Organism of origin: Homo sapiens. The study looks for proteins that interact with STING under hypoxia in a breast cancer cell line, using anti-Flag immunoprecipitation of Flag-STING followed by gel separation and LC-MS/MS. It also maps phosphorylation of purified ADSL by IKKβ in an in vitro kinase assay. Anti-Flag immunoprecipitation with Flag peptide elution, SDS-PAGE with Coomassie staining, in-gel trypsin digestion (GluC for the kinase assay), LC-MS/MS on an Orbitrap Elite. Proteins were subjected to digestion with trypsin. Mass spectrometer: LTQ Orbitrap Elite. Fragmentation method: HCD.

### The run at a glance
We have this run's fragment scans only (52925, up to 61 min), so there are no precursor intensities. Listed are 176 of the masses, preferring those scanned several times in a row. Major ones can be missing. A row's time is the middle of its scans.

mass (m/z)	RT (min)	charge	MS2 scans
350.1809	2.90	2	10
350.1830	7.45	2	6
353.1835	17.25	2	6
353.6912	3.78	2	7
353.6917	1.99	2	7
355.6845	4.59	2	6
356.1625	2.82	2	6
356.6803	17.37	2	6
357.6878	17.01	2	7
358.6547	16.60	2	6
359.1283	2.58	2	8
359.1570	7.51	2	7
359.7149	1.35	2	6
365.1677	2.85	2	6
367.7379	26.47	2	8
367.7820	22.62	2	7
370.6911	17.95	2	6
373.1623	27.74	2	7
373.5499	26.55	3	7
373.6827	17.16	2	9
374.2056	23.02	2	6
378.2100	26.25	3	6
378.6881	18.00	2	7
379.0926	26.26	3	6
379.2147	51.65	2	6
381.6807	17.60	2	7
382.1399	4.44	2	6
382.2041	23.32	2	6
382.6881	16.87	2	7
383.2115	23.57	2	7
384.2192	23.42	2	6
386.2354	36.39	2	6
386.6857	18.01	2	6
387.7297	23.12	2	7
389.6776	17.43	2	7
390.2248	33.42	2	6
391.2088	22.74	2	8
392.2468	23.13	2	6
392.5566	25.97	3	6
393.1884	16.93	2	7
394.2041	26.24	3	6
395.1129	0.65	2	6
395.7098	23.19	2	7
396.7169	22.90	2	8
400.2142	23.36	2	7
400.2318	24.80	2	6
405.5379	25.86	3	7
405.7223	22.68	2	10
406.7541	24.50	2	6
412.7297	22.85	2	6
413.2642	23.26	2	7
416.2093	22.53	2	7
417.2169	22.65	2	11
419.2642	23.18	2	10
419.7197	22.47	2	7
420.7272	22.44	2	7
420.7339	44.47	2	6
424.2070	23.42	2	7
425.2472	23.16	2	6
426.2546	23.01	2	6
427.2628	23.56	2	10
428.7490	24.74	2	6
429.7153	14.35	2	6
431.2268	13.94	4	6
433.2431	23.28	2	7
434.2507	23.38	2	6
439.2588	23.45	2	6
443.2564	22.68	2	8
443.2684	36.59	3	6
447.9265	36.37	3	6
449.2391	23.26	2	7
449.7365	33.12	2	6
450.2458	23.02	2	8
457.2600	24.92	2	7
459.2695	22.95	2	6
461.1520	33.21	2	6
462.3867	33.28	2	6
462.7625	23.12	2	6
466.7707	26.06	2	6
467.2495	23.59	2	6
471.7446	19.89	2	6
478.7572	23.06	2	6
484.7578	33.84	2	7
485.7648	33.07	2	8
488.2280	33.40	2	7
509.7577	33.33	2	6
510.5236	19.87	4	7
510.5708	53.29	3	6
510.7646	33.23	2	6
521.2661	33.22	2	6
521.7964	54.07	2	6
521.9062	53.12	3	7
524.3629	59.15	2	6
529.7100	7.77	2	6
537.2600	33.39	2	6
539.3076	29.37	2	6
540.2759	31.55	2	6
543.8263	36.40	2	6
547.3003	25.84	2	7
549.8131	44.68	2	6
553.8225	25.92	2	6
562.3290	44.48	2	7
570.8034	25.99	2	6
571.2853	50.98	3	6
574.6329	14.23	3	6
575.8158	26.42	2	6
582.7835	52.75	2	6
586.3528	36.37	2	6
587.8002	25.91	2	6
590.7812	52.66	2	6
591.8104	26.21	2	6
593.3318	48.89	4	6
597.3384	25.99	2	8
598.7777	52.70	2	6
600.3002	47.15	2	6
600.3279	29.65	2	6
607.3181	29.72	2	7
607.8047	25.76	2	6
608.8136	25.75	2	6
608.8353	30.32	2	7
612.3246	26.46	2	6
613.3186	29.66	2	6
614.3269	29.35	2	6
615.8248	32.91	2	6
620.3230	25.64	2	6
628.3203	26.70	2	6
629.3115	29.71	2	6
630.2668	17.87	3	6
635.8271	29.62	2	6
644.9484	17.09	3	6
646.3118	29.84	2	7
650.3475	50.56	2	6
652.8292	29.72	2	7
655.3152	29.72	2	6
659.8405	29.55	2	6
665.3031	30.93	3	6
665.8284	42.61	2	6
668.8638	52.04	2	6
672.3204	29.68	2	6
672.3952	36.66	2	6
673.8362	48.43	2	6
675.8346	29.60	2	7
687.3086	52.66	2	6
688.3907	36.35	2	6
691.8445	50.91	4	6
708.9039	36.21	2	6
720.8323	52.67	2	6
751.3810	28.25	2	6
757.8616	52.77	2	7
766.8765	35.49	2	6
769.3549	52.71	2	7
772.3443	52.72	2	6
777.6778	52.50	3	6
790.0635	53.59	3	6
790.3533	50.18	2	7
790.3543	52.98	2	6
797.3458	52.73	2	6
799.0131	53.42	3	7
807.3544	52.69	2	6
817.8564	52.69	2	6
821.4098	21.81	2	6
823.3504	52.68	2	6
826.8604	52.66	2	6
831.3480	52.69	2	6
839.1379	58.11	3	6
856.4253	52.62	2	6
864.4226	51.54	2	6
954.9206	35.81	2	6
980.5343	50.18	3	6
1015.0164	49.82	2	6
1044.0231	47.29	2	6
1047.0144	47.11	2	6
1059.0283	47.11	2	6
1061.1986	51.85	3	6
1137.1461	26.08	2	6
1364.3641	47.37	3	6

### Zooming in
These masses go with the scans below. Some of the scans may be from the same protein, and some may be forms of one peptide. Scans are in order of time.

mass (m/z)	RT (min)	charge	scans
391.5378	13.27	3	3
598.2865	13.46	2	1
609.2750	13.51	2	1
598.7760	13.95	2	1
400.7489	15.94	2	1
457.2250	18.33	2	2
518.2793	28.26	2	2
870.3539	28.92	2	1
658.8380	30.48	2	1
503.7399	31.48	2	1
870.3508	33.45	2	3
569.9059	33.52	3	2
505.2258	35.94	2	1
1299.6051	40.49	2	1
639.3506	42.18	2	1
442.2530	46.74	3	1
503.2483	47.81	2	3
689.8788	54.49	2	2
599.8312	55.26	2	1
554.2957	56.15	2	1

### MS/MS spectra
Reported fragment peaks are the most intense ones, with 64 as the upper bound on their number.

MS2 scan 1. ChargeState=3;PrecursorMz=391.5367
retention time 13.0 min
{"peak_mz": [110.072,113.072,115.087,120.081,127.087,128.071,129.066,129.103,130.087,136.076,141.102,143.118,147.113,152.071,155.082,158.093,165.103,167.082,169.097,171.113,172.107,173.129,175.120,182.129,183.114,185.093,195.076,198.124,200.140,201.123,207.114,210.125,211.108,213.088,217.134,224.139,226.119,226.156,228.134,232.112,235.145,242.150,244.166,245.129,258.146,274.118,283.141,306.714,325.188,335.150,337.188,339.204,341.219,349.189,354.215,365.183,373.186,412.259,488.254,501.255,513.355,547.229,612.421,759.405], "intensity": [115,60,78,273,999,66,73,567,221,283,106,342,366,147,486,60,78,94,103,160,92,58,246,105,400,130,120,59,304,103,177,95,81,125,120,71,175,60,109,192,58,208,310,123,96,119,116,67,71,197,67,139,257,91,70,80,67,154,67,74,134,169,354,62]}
Best candidate: QIASNSPGSSPK (prob. 90%)
Protein: Protein TANC1 (TANC1, Q9C0D5)
Annotation: y1-H2O (129.103) | y1-NH3 (130.087) | y1 (147.113) | b2-H2O (224.139) | y2-H2O (226.156) | b2 (242.150) | y2 (244.166)

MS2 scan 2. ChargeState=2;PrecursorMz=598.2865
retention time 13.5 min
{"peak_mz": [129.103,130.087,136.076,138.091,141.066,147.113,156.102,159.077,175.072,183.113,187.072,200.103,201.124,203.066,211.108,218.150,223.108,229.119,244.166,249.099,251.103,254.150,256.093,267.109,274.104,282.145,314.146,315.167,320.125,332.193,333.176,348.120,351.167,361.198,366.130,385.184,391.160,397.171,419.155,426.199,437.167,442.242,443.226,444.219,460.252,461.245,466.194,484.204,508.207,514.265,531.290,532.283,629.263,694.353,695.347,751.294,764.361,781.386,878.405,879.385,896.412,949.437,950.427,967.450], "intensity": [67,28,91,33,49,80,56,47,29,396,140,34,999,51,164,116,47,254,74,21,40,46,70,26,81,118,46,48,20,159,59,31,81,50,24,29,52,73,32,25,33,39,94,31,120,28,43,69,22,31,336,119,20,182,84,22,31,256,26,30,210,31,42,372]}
Best candidate: EVADSYAQNAK (prob. 99%)
Protein: STING ER exit protein (STEEP1, Q9H5V9)
Annotation: y1-H2O (129.103) | y1-NH3 (130.087) | imm(Y) (136.076) | y1 (147.113) | int. AD-CO (159.077) | int. DS-CO (175.072) | int. AD (187.072) | int. AQ (200.103) | a2 (201.124) | int. DS (203.066) | b2-H2O (211.108) | y2 (218.150) | int. SY-CO (223.108) | b2 (229.119) | int. SY (251.103) | int. ADS-H2O (256.093) | int. ADS (274.104) | b3-H2O (282.145) | int. AQN (314.146) | y3-NH3 (315.167) | y3 (332.193) | int. DSY-H2O (348.120) | int. DSY (366.130) | int. AQNA (385.184) | b4-H2O (397.171) | int. ADSY (437.167) | y4-H2O (442.242) | y4-NH3 (443.226) | y4 (460.252) | b5-H2O (484.204) | y5-NH3 (514.265) | y5 (531.290) | y6 (694.353) | y7-NH3 (764.361) | y7 (781.386) | y8-H2O (878.405) | y8-NH3 (879.385) | y8 (896.412) | y9-H2O (949.437) | y9-NH3 (950.427) | y9 (967.450)

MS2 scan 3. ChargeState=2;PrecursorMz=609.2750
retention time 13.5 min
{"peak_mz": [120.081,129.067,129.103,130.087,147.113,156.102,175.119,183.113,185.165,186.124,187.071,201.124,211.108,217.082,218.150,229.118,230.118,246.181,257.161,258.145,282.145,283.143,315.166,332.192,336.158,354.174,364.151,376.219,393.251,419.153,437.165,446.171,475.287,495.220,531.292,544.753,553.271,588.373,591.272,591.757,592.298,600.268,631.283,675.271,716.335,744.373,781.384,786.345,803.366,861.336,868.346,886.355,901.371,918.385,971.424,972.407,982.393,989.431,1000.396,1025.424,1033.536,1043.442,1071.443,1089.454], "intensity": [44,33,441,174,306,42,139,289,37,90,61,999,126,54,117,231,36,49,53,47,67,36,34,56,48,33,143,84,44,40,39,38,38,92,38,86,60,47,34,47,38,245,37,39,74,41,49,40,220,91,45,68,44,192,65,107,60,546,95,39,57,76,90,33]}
Against scan 2, the neutral mass is about 21.98 Da heavier. The peaks in common include scan 2's b2, y1, y2, y3, y5 and y7. Shifted by that mass: that scan's y8 to 918.385, y9 to 989.431.
Best candidate: EVADSYAQNAK and a sodium ion in place of a proton (+21.982 Da), position not fixed by the fragments (prob. 90%)
Protein: STING ER exit protein (STEEP1, Q9H5V9)
Annotation: y1-H2O (129.103) | y1-NH3 (130.087) | y1 (147.113) | a2 (201.124) | b2-H2O (211.108) | y2 (218.150) | b2 (229.118) | b3-H2O (282.145) | y3-NH3 (315.166) | y3 (332.192) | b4-H2O (419.153) | b4 (437.165) | y9^2 (495.220) | y5 (531.292) | y10^2 (544.753) | precursor-H2O^2 (600.268) | y7 (781.384) | b8-H2O (868.346) | b8 (886.355) | y8-NH3 (901.371) | y8 (918.385) | y9-H2O (971.424) | y9-NH3 (972.407) | b9-H2O (982.393) | y9 (989.431) | b9 (1000.396) | a10 (1043.442) | b10 (1071.443)

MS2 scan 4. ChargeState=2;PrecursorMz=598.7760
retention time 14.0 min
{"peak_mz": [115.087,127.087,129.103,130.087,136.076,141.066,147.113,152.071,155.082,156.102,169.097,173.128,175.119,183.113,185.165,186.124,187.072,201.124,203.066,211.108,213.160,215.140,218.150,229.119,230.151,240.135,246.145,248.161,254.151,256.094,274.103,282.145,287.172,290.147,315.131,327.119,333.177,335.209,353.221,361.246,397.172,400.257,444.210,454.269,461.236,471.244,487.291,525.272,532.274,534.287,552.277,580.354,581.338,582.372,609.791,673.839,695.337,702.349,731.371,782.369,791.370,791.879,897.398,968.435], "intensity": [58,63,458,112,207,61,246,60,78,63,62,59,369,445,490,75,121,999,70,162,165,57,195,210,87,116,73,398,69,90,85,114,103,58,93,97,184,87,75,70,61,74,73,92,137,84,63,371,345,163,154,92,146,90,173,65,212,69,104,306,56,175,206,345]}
Relative to scan 2, this peptide measures about 0.98 Da heavier. The peaks in common include scan 2's b2, y1 and y2. Shifted by that mass: that scan's y3 to 333.177, y4 to 461.236, y5 to 532.274, y6 to 695.337, y7 to 782.369.
Best candidate: EVADSYAQN(+0.98)AK (prob. 98%)
Protein: STING ER exit protein (STEEP1, Q9H5V9)
Annotation: y1-H2O (129.103) | y1-NH3 (130.087) | imm(Y) (136.076) | y1 (147.113) | a2 (201.124) | b2-H2O (211.108) | y2 (218.150) | b2 (229.119) | int. ADS-H2O (256.094) | int. ADS (274.103) | b3-H2O (282.145) | int. AQN(+0.98) (315.131) | y3 (333.177) | b4-H2O (397.172) | y4-NH3 (444.210) | y4 (461.236) | y5 (532.274) | y6 (695.337) | y7 (782.369) | y8 (897.398) | y9 (968.435)

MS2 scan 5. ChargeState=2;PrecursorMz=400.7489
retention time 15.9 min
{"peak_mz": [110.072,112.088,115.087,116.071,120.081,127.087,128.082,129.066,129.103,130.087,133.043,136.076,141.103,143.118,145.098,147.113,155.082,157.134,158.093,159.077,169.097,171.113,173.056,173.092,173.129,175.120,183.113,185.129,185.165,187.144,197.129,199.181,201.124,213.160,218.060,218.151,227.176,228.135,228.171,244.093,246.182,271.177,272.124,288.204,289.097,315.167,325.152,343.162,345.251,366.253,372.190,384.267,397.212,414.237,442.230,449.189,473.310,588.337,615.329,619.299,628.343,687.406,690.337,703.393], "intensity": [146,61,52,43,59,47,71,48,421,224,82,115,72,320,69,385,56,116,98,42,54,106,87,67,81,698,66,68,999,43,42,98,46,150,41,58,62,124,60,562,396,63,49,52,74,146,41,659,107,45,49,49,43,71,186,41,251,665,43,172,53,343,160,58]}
Best candidate: IVDGAVVK (prob. 99%)
Protein: STING ER exit protein (STEEP1, Q9H5V9)
Annotation: y1-H2O (129.103) | y1-NH3 (130.087) | y1 (147.113) | a2 (185.165) | b2 (213.160) | int. GAV (228.135) | y2-H2O (228.171) | int. DGA (244.093) | y2 (246.182) | int. VDG (272.124) | int. VDGA (343.162) | y3 (345.251) | y5 (473.310) | y6 (588.337) | y7 (687.406)

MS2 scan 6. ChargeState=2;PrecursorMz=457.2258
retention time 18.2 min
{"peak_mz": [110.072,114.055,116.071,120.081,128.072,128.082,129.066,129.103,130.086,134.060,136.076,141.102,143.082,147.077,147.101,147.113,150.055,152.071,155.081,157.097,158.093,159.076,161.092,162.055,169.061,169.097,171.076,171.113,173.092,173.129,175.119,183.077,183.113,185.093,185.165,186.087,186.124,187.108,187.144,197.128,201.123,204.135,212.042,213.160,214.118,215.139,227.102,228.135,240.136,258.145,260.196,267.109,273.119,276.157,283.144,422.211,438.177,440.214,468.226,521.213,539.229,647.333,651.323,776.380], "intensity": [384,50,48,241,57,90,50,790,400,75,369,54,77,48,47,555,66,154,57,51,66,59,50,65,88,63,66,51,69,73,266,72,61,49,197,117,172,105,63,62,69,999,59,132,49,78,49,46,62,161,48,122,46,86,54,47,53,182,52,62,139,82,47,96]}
Best candidate: HEGNTVEK (prob. 99%)
Annotation: imm(H) (110.072) | y1-H2O (129.103) | y1-NH3 (130.086) | y1 (147.113) | y2-H2O (258.145) | b2 (267.109) | int. GNT (273.119) | y2 (276.157) | b4 (438.177) | b5-H2O (521.213) | b5 (539.229) | y6 (647.333) | y7 (776.380)

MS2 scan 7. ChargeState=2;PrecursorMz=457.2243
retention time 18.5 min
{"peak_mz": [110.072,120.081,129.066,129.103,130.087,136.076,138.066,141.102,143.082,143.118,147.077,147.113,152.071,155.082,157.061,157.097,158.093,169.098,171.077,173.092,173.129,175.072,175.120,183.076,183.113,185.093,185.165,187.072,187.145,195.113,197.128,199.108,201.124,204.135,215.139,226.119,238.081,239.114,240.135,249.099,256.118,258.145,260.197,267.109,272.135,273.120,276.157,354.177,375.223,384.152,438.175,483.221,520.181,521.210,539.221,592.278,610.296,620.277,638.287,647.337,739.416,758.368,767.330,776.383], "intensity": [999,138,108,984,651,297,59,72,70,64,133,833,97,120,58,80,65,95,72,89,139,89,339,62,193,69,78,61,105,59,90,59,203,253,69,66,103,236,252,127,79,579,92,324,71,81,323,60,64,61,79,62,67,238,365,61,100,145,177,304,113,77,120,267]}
The same precursor as scan 6 and at about the same time. The peaks in common include that scan's b2, b4, b5, y1, y2, y6 and y7.
Best candidate: HEGNTVEK (prob. 99%)
Annotation: imm(H) (110.072) | y1-H2O (129.103) | y1-NH3 (130.087) | y1 (147.113) | int. TV-CO (173.129) | int. TV-H2O (183.113) | int. EG (187.072) | int. TV (201.124) | a2 (239.114) | b2-H2O (249.099) | y2-H2O (258.145) | b2 (267.109) | int. GNT (273.120) | y2 (276.157) | y3 (375.223) | b4 (438.175) | b5-H2O (521.210) | b5 (539.221) | a6 (610.296) | b6-H2O (620.277) | b6 (638.287) | y6 (647.337) | y7-H2O (758.368) | b7 (767.330) | y7 (776.383)

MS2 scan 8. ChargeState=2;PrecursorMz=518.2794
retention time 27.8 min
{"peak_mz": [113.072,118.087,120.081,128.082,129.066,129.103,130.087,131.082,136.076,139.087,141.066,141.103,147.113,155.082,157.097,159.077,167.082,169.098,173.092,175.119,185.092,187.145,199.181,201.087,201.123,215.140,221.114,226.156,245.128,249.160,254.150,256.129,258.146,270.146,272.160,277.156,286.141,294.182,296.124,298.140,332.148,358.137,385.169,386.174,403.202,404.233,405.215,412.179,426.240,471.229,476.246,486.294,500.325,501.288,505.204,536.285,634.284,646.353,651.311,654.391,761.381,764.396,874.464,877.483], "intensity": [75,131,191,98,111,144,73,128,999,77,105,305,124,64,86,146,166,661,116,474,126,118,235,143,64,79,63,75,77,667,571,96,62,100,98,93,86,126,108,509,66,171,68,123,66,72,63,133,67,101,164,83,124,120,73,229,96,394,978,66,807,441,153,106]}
Best candidate: GTLIDNQFK (prob. 99%)
Protein: STING ER exit protein (STEEP1, Q9H5V9)
Annotation: imm(F) (120.081) | y1-H2O (129.103) | y1-NH3 (130.087) | a2 (131.082) | b2-H2O (141.066) | y1 (147.113) | b2 (159.077) | b3-H2O (254.150) | b3 (272.160) | y2-NH3 (277.156) | y2 (294.182) | int. DNQ (358.137) | y3-H2O (404.233) | y3-NH3 (405.215) | int. DNQF (505.204) | y4 (536.285) | y5-NH3 (634.284) | y5 (651.311) | y6 (764.396) | y7 (877.483)
Probable co-eluting peptide: YLDGLTAER, charge 2, m/z 519.27; its peaks: y1 (175.119) | y4 (476.246) | y6 (646.353) | y7 (761.381) | y8 (874.464)

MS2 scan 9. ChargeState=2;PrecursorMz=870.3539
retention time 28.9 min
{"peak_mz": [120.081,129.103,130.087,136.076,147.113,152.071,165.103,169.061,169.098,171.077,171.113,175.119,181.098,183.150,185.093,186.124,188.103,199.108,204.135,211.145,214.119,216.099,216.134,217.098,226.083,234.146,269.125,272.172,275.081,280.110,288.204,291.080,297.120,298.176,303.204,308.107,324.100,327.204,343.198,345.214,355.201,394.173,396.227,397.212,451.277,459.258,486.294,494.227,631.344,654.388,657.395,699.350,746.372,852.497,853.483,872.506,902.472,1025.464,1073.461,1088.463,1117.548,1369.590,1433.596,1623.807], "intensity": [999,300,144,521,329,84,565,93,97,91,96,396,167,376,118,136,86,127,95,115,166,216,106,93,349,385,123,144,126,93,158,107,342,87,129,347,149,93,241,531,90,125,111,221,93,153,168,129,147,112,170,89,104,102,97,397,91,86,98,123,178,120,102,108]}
Best candidate: FC(+57.02)NTEDEETM(+31.99)YLR (prob. 35%)
Protein: STING ER exit protein (STEEP1, Q9H5V9), if the peptide is right
Annotation: imm(F) (120.081) | imm(Y) (136.076) | y1 (175.119) | a2 (280.110) | y2 (288.204) | b2 (308.107) | y8 (1088.463)

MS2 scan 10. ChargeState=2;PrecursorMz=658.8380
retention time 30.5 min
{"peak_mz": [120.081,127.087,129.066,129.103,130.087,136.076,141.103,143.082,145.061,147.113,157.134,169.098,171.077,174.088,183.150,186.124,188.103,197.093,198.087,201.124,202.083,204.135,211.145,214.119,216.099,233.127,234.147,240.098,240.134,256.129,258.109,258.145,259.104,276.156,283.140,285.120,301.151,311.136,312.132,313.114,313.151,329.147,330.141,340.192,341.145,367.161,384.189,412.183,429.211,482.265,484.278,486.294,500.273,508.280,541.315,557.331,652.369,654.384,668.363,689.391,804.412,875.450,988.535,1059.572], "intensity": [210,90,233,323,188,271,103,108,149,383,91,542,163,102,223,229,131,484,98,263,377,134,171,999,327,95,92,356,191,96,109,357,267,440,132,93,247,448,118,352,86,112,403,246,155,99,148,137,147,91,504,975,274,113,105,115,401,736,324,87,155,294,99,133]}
Best candidate: EQALADLNSVEK (prob. 99%)
Protein: Transforming acidic coiled-coil-containing protein 2 (TACC2, O95359)
Annotation: y1-H2O (129.103) | y1-NH3 (130.087) | y1 (147.113) | b2-H2O (240.098) | b2 (258.109) | y2-H2O (258.145) | y2 (276.156) | a3 (301.151) | b3-H2O (311.136) | b3 (329.147) | y6 (689.391) | y7 (804.412) | y8 (875.450) | y9 (988.535) | y10 (1059.572)

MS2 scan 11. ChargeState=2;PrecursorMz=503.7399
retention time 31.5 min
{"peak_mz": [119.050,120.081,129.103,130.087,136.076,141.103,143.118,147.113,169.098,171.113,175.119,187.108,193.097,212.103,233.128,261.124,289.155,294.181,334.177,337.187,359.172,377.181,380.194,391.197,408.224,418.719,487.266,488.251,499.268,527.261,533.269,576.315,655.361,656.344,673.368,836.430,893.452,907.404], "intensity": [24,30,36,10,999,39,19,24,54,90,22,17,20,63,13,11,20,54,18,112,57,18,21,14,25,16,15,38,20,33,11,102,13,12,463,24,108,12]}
Best candidate: VSQW(+15.99)WER (prob. 15%); or VSQWW(+15.99)ER (prob. 15%)
Protein: Very-long-chain (3R)-3-hydroxyacyl-CoA dehydratase 3 (HACD3, Q9P035), if the peptide is right
Annotation under the best match: b2-H2O (169.098) | y1 (175.119) | b2 (187.108) | y6 (907.404)

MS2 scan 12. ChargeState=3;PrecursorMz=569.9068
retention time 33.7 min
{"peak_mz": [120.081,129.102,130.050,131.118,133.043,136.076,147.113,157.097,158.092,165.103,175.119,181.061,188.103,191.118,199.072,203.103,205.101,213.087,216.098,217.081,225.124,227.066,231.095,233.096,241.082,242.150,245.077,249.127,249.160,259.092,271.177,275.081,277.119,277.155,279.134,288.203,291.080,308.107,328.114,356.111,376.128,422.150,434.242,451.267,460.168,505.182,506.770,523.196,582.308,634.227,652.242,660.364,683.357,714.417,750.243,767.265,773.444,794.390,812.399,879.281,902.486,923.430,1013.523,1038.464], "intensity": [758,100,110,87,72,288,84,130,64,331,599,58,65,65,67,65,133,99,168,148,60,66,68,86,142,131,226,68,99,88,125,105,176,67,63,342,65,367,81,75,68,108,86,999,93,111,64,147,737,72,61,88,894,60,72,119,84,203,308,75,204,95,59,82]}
Best candidate: FC(+57.02)NTEDEETMYLR (prob. 99%)
Protein: STING ER exit protein (STEEP1, Q9H5V9)
Annotation: imm(F) (120.081) | imm(C(cam)) (133.043) | imm(Y) (136.076) | y1-NH3 (158.092) | y1 (175.119) | int. NT-CO (188.103) | int. TM-CO (205.101) | int. NT (216.098) | int. ED-CO (217.081) | int. ED-H2O (227.066) | int. TM (233.096) | int. EE-H2O (241.082) | int. ED (245.077) | int. YL-CO (249.160) | int. EE (259.092) | y2-NH3 (271.177) | int. C(+57.02)N (275.081) | int. YL (277.155) | y2 (288.203) | b2 (308.107) | int. C(+57.02)NT (376.128) | b3 (422.150) | y3-NH3 (434.242) | y3 (451.267) | int. NTED (460.168) | b4-H2O (505.182) | b4 (523.196) | y4 (582.308) | b5-H2O (634.227) | b5 (652.242) | y5 (683.357) | b6-NH3 (750.243) | b6 (767.265) | y6-H2O (794.390) | y6 (812.399) | b7-NH3 (879.281) | y7-H2O (923.430) | y8-H2O (1038.464)

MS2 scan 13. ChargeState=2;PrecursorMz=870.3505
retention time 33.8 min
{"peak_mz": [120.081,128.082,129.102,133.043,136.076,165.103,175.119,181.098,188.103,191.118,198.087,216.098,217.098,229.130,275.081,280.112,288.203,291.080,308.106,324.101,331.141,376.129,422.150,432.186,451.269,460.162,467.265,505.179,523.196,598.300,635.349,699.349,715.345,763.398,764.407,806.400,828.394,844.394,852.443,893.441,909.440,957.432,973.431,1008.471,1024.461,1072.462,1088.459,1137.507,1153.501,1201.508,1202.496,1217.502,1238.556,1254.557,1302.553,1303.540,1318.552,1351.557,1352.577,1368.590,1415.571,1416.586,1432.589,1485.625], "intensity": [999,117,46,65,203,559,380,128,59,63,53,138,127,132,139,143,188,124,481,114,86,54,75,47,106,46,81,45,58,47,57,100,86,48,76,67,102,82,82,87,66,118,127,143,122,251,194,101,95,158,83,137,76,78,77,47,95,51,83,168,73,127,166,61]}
Compared with scan 12, the neutral mass is about 31.99 Da heavier. The peaks in common include that scan's b2, b3, b4, y1, y2 and y3. Shifted by that mass: scan 12's y5 to 715.345, y6 to 844.394.
Best candidate: FC(+57.02)NTEDEETM(+31.99)YLR (prob. 90%)
Protein: STING ER exit protein (STEEP1, Q9H5V9)
Annotation: imm(F) (120.081) | imm(C(cam)) (133.043) | imm(Y) (136.076) | y1 (175.119) | int. NT-CO (188.103) | int. NT-H2O (198.087) | int. NT (216.098) | int. C(+57.02)N (275.081) | a2 (280.112) | y2 (288.203) | b2 (308.106) | int. C(+57.02)NT (376.129) | b3 (422.150) | y3 (451.269) | b4 (523.196) | y5 (715.345) | y6 (844.394) | y7 (973.431) | y8 (1088.459) | y9 (1217.502) | y10 (1318.552) | y11-NH3 (1415.571) | y11 (1432.589)

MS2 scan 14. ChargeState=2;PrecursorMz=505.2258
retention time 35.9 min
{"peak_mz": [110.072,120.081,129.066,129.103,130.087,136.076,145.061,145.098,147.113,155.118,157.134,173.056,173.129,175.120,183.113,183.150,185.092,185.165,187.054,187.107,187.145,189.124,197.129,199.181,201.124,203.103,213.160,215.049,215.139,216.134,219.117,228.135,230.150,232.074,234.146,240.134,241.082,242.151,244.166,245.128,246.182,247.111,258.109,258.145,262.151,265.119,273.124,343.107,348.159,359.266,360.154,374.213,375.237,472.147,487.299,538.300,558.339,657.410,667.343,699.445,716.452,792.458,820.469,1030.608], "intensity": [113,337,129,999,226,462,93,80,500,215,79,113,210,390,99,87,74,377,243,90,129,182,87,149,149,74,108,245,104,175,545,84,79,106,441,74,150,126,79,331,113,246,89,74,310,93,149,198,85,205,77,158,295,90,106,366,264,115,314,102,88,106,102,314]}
Best candidate: C(+57.02)AQ(-17.03)EYLSR (prob. 75%)
Protein: Transforming acidic coiled-coil-containing protein 2 (TACC2, O95359), if the peptide is right
Annotation: imm(Y) (136.076) | y1 (175.120) | b2 (232.074) | y2-NH3 (245.128) | y2 (262.151) | b3 (343.107) | y3 (375.237) | b4 (472.147) | y4 (538.300) | y5 (667.343)

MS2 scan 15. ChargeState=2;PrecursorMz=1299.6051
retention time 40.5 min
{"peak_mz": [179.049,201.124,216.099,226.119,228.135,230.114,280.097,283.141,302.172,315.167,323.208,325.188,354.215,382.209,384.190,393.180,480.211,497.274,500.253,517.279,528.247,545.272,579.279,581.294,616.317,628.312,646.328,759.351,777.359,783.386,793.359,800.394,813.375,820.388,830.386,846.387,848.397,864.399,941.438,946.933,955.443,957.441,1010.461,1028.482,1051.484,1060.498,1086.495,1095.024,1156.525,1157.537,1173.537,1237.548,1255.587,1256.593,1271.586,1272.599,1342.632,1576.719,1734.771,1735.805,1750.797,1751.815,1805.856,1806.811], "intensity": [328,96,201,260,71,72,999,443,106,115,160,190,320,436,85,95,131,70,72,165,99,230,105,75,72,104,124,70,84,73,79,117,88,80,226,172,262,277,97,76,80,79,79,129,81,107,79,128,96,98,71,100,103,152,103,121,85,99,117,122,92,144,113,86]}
Best candidate: GPQVYTMAPPKEEM(+15.99)TQSQVSITC(+57.02) (prob. 60%); or GPQVYTMAP(+15.99)PKEEMTQSQVSITC(+57.02) (prob. 20%); or GPQVYTMAPP(+15.99)KEEMTQSQVSITC(+57.02) (prob. 20%)
Annotation under the best match: y1 (179.049) | int. SI (201.124) | int. QS (216.099) | int. PQ (226.119) | int. QV (228.135) | int. TQ (230.114) | y2 (280.097) | b3 (283.141) | int. SIT (302.172) | int. SQV (315.167) | int. PPK (323.208) | int. PQV (325.188) | a4 (354.215) | b4 (382.209) | y3 (393.180) | y4 (480.211) | a5 (517.279) | b5-NH3 (528.247) | b5 (545.272) | y5 (579.279) | int. PPKEE (581.294) | b6-H2O (628.312) | b7-H2O (759.351) | b7 (777.359) | b8-H2O (830.386) | b8 (848.397) | b18^2 (1010.461) | b19-NH3^2 (1051.484) | y15 (1750.797) | y15 isotope (1751.815)

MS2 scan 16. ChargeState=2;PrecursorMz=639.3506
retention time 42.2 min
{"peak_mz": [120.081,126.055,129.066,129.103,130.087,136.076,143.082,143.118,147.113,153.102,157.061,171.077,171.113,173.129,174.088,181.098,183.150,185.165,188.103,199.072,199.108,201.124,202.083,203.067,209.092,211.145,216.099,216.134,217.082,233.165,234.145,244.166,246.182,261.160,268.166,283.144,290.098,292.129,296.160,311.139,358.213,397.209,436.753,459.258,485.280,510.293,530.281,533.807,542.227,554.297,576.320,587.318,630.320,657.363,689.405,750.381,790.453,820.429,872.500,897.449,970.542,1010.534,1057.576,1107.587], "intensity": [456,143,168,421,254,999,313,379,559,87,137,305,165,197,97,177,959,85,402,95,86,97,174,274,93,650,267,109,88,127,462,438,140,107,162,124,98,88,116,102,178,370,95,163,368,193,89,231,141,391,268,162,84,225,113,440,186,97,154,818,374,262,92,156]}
Best candidate: GLPLFYQSQPK (prob. 99%)
Protein: STING ER exit protein (STEEP1, Q9H5V9)
Annotation: imm(F) (120.081) | y1-H2O (129.103) | y1-NH3 (130.087) | imm(Y) (136.076) | a2 (143.118) | y1 (147.113) | b2-H2O (153.102) | b2 (171.113) | y2 (244.166) | b3 (268.166) | int. PLF (358.213) | y4 (459.258) | y9^2 (554.297) | y5 (587.318) | y6 (750.381) | y7 (897.449) | y8 (1010.534) | y9 (1107.587)

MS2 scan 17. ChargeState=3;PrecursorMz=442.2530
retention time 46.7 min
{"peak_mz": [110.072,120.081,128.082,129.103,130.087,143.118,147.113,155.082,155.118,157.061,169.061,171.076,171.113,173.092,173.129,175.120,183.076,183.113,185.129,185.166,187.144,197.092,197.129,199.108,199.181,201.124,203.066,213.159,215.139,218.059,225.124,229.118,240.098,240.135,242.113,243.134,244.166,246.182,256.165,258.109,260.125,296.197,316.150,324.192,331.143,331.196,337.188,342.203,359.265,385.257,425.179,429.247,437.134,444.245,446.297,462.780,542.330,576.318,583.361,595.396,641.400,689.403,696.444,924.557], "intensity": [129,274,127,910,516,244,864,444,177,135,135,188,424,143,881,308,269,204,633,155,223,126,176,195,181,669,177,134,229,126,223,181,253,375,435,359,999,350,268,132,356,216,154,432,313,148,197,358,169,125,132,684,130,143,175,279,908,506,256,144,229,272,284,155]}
Best candidate: EASIDILHSIVK (prob. 99%)
Protein: 26S proteasome non-ATPase regulatory subunit 11 (PSMD11, O00231)
Annotation: imm(H) (110.072) | y1-H2O (129.103) | y1-NH3 (130.087) | y1 (147.113) | a2 (173.092) | b2-H2O (183.076) | y4-NH3^2 (215.139) | y2 (246.182) | a3 (260.125) | int. SID (316.150) | int. IDI (342.203) | y3 (359.265) | y4 (446.297) | y8^2 (462.780) | y5 (583.361) | y6 (696.444) | y8 (924.557)

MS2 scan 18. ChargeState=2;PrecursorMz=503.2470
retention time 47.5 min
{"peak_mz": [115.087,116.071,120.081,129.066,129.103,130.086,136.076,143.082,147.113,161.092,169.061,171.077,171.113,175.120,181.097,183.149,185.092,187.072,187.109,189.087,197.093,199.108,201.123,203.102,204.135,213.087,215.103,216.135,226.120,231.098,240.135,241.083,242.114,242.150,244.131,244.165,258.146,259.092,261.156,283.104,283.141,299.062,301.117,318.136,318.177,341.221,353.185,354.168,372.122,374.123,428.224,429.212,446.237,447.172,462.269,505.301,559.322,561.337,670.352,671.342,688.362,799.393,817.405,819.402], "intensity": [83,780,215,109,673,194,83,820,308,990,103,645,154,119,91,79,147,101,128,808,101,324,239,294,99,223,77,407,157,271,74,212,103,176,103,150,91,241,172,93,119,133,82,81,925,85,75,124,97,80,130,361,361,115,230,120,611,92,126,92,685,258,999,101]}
Best candidate: STEELQGNK (prob. 99%)
Annotation: y1-H2O (129.103) | y1-NH3 (130.086) | y1 (147.113) | a2 (161.092) | b2-H2O (171.077) | b2 (189.087) | int. TE-CO (203.102) | int. TE-H2O (213.087) | int. TE (231.098) | int. EE-H2O (241.083) | int. LQ (242.150) | y2-NH3 (244.131) | int. EE (259.092) | y2 (261.156) | y3 (318.177) | y4-H2O (428.224) | y4-NH3 (429.212) | y4 (446.237) | b4 (447.172) | y5 (559.322) | y6-H2O (670.352) | y6-NH3 (671.342) | y6 (688.362) | y7-H2O (799.393) | y7 (817.405)

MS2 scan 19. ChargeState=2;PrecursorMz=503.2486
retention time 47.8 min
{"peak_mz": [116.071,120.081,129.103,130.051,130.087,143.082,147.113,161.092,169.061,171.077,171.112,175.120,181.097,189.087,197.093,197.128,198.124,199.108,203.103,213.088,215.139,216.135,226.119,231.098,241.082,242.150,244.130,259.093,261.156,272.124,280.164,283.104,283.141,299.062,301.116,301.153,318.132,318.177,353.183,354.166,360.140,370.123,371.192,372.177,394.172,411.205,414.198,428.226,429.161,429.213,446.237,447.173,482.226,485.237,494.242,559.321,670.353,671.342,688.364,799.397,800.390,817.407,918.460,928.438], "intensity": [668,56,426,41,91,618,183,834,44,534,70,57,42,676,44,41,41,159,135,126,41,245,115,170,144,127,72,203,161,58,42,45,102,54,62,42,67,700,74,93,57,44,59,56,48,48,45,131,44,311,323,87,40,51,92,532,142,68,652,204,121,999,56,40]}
Same precursor as scan 18 and at about the same time. Recurring here: that scan's b4, y1, y2, y3, y4, y5, y6 and y7.
Best candidate: STEELQGNK (prob. 99%)
Annotation: y1-H2O (129.103) | y1-NH3 (130.087) | y1 (147.113) | a2 (161.092) | b2-H2O (171.077) | b2 (189.087) | int. TE-CO (203.103) | int. TE-H2O (213.088) | int. TE (231.098) | int. EE-H2O (241.082) | int. LQ (242.150) | y2-NH3 (244.130) | int. EE (259.093) | y2 (261.156) | y5^2 (280.164) | y3-NH3 (301.153) | b3 (318.132) | y3 (318.177) | int. ELQ-H2O (353.183) | int. EEL-H2O (354.166) | int. TEE (360.140) | int. ELQ (371.192) | int. EEL (372.177) | y4-H2O (428.226) | b4-H2O (429.161) | y4-NH3 (429.213) | y4 (446.237) | b4 (447.173) | precursor-H2O^2 (494.242) | y5 (559.321) | y6-H2O (670.353) | y6-NH3 (671.342) | y6 (688.364) | y7-H2O (799.397) | y7 (817.407) | y8 (918.460)

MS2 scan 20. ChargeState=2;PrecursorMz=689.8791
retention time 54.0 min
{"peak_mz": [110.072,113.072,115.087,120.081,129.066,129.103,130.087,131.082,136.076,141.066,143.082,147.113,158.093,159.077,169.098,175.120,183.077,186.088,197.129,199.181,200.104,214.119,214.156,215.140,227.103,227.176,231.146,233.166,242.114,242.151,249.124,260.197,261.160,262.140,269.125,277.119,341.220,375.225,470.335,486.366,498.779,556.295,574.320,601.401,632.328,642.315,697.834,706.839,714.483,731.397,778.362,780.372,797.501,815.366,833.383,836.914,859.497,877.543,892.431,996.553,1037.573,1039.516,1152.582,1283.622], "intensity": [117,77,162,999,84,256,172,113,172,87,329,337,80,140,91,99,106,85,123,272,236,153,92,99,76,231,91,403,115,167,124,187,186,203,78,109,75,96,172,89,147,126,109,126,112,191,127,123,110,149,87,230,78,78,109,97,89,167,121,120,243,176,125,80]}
Best candidate: AAAQC(+57.02)YIDLIIK (prob. 99%)
Protein: Coatomer subunit beta (COPB1, P53618)
Annotation: a2 (115.087) | y1-H2O (129.103) | y1-NH3 (130.087) | imm(Y) (136.076) | b2 (143.082) | y1 (147.113) | b3 (214.119) | y2 (260.197) | y4 (486.366) | y9-H2O^2 (574.320) | y6 (714.483) | b7 (778.362) | y7 (877.543) | y8 (1037.573)

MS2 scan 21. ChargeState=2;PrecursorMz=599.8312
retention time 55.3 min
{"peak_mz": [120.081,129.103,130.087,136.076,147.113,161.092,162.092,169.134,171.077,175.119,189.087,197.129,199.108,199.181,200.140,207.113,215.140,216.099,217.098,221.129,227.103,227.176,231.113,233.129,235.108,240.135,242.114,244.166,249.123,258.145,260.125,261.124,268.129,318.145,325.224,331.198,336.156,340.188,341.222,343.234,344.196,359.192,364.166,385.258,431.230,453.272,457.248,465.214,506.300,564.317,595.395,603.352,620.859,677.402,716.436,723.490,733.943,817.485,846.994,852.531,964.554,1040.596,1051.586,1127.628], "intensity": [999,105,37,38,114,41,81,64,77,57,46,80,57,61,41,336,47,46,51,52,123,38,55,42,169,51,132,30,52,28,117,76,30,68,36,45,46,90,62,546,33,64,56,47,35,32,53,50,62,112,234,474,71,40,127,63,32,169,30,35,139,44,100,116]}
Best candidate: FSFTLPYPVK (prob. 99%)
Protein: Very-long-chain (3R)-3-hydroxyacyl-CoA dehydratase 3 (HACD3, Q9P035)
Annotation: imm(F) (120.081) | y1-H2O (129.103) | y1-NH3 (130.087) | imm(Y) (136.076) | y1 (147.113) | int. PV-CO (169.134) | int. PV (197.129) | a2 (207.113) | int. TL (215.140) | b2-H2O (217.098) | int. FT-CO (221.129) | int. FT-H2O (231.113) | int. PY-CO (233.129) | b2 (235.108) | int. FT (249.123) | int. PY (261.124) | int. SFT-H2O (318.145) | y3-H2O (325.224) | int. SFT (336.156) | y3 (343.234) | b3-H2O (364.166) | int. PYPV (457.248) | b4-H2O (465.214) | y4 (506.300) | y5 (603.352) | y6 (716.436) | y7 (817.485) | y8 (964.554) | y9 (1051.586)

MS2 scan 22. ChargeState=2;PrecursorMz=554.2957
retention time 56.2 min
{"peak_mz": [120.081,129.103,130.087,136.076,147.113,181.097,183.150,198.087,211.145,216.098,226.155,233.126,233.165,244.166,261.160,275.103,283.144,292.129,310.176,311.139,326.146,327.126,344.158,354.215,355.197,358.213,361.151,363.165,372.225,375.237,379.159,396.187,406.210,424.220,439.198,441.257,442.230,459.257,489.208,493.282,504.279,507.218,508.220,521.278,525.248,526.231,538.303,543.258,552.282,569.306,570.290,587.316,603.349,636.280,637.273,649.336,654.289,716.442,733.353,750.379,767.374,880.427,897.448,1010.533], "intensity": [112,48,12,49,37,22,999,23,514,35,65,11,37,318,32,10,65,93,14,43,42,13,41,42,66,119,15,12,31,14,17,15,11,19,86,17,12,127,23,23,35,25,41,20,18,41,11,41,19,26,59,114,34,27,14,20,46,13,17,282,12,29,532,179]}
Compared with scan 16, the neutral mass is about 170.11 Da lighter. The peaks in common include scan 16's y1, y2, y4, y5, y6, y7 and y8.
Best candidate: PLFYQSQPK (prob. 99%)
Protein: STING ER exit protein (STEEP1, Q9H5V9)
Annotation: imm(F) (120.081) | y1-H2O (129.103) | y1-NH3 (130.087) | imm(Y) (136.076) | y1 (147.113) | a2 (183.150) | int. QS-H2O (198.087) | b2 (211.145) | int. QS (216.098) | y2-H2O (226.155) | int. LF-CO (233.165) | y2 (244.166) | int. LF (261.160) | int. FY-CO (283.144) | int. YQ (292.129) | int. FY (311.139) | int. QSQ-H2O (326.146) | int. QSQ (344.158) | y3-H2O (354.215) | y3-NH3 (355.197) | b3 (358.213) | int. YQS-H2O (361.151) | y3 (372.225) | int. YQS (379.159) | int. FYQ (439.198) | y4-NH3 (442.230) | y4 (459.257) | a4 (493.282) | int. YQSQ (507.218) | b4 (521.278) | int. FYQS (526.231) | int. LFYQ (552.282) | y5-H2O (569.306) | y5-NH3 (570.290) | y5 (587.316) | b5 (649.336) | y6-NH3 (733.353) | y6 (750.379) | y7-NH3 (880.427) | y7 (897.448) | y8 (1010.533)

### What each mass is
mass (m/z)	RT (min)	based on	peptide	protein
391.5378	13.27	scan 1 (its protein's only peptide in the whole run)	QIASNSPGSSPK	TANC1 (rests on one peptide)
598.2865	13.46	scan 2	EVADSYAQNAK	STEEP1
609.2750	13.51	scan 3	EVADSYAQNAK with a sodium ion in place of a proton (+21.982 Da); the site is not settled	STEEP1
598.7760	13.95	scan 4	EVADSYAQN(+0.98)AK	STEEP1
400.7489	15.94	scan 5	IVDGAVVK	STEEP1
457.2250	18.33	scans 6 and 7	HEGNTVEK	-
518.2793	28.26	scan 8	GTLIDNQFK	STEEP1
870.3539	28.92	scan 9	FC(+57.02)NTEDEETM(+31.99)YLR (only a guess)	STEEP1, if the peptide is right
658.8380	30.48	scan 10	EQALADLNSVEK	TACC2
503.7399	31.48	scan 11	VSQW(+15.99)WER (only a guess)	HACD3, if the peptide is right
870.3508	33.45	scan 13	FC(+57.02)NTEDEETM(+31.99)YLR	STEEP1
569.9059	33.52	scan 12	FC(+57.02)NTEDEETMYLR	STEEP1
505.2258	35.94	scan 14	C(+57.02)AQ(-17.03)EYLSR (uncertain)	TACC2, if the peptide is right
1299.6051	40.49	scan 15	GPQVYTMAPPKEEM(+15.99)TQSQVSITC(+57.02) (site uncertain)	-
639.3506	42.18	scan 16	GLPLFYQSQPK	STEEP1
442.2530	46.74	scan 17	EASIDILHSIVK	PSMD11
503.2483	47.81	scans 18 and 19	STEELQGNK	-
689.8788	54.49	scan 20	AAAQC(+57.02)YIDLIIK	COPB1
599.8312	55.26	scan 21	FSFTLPYPVK	HACD3
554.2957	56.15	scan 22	PLFYQSQPK	STEEP1

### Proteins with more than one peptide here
- Scans 2, 3, 4, 5, 8, 12, 13, 16 and 22: 6 peptides of STING ER exit protein (STEEP1, Q9H5V9). These scans cover residues 68-80, 97-107, 114-121, 173-183 and 214-222 of its 222 residues. Scan 9 may belong here too.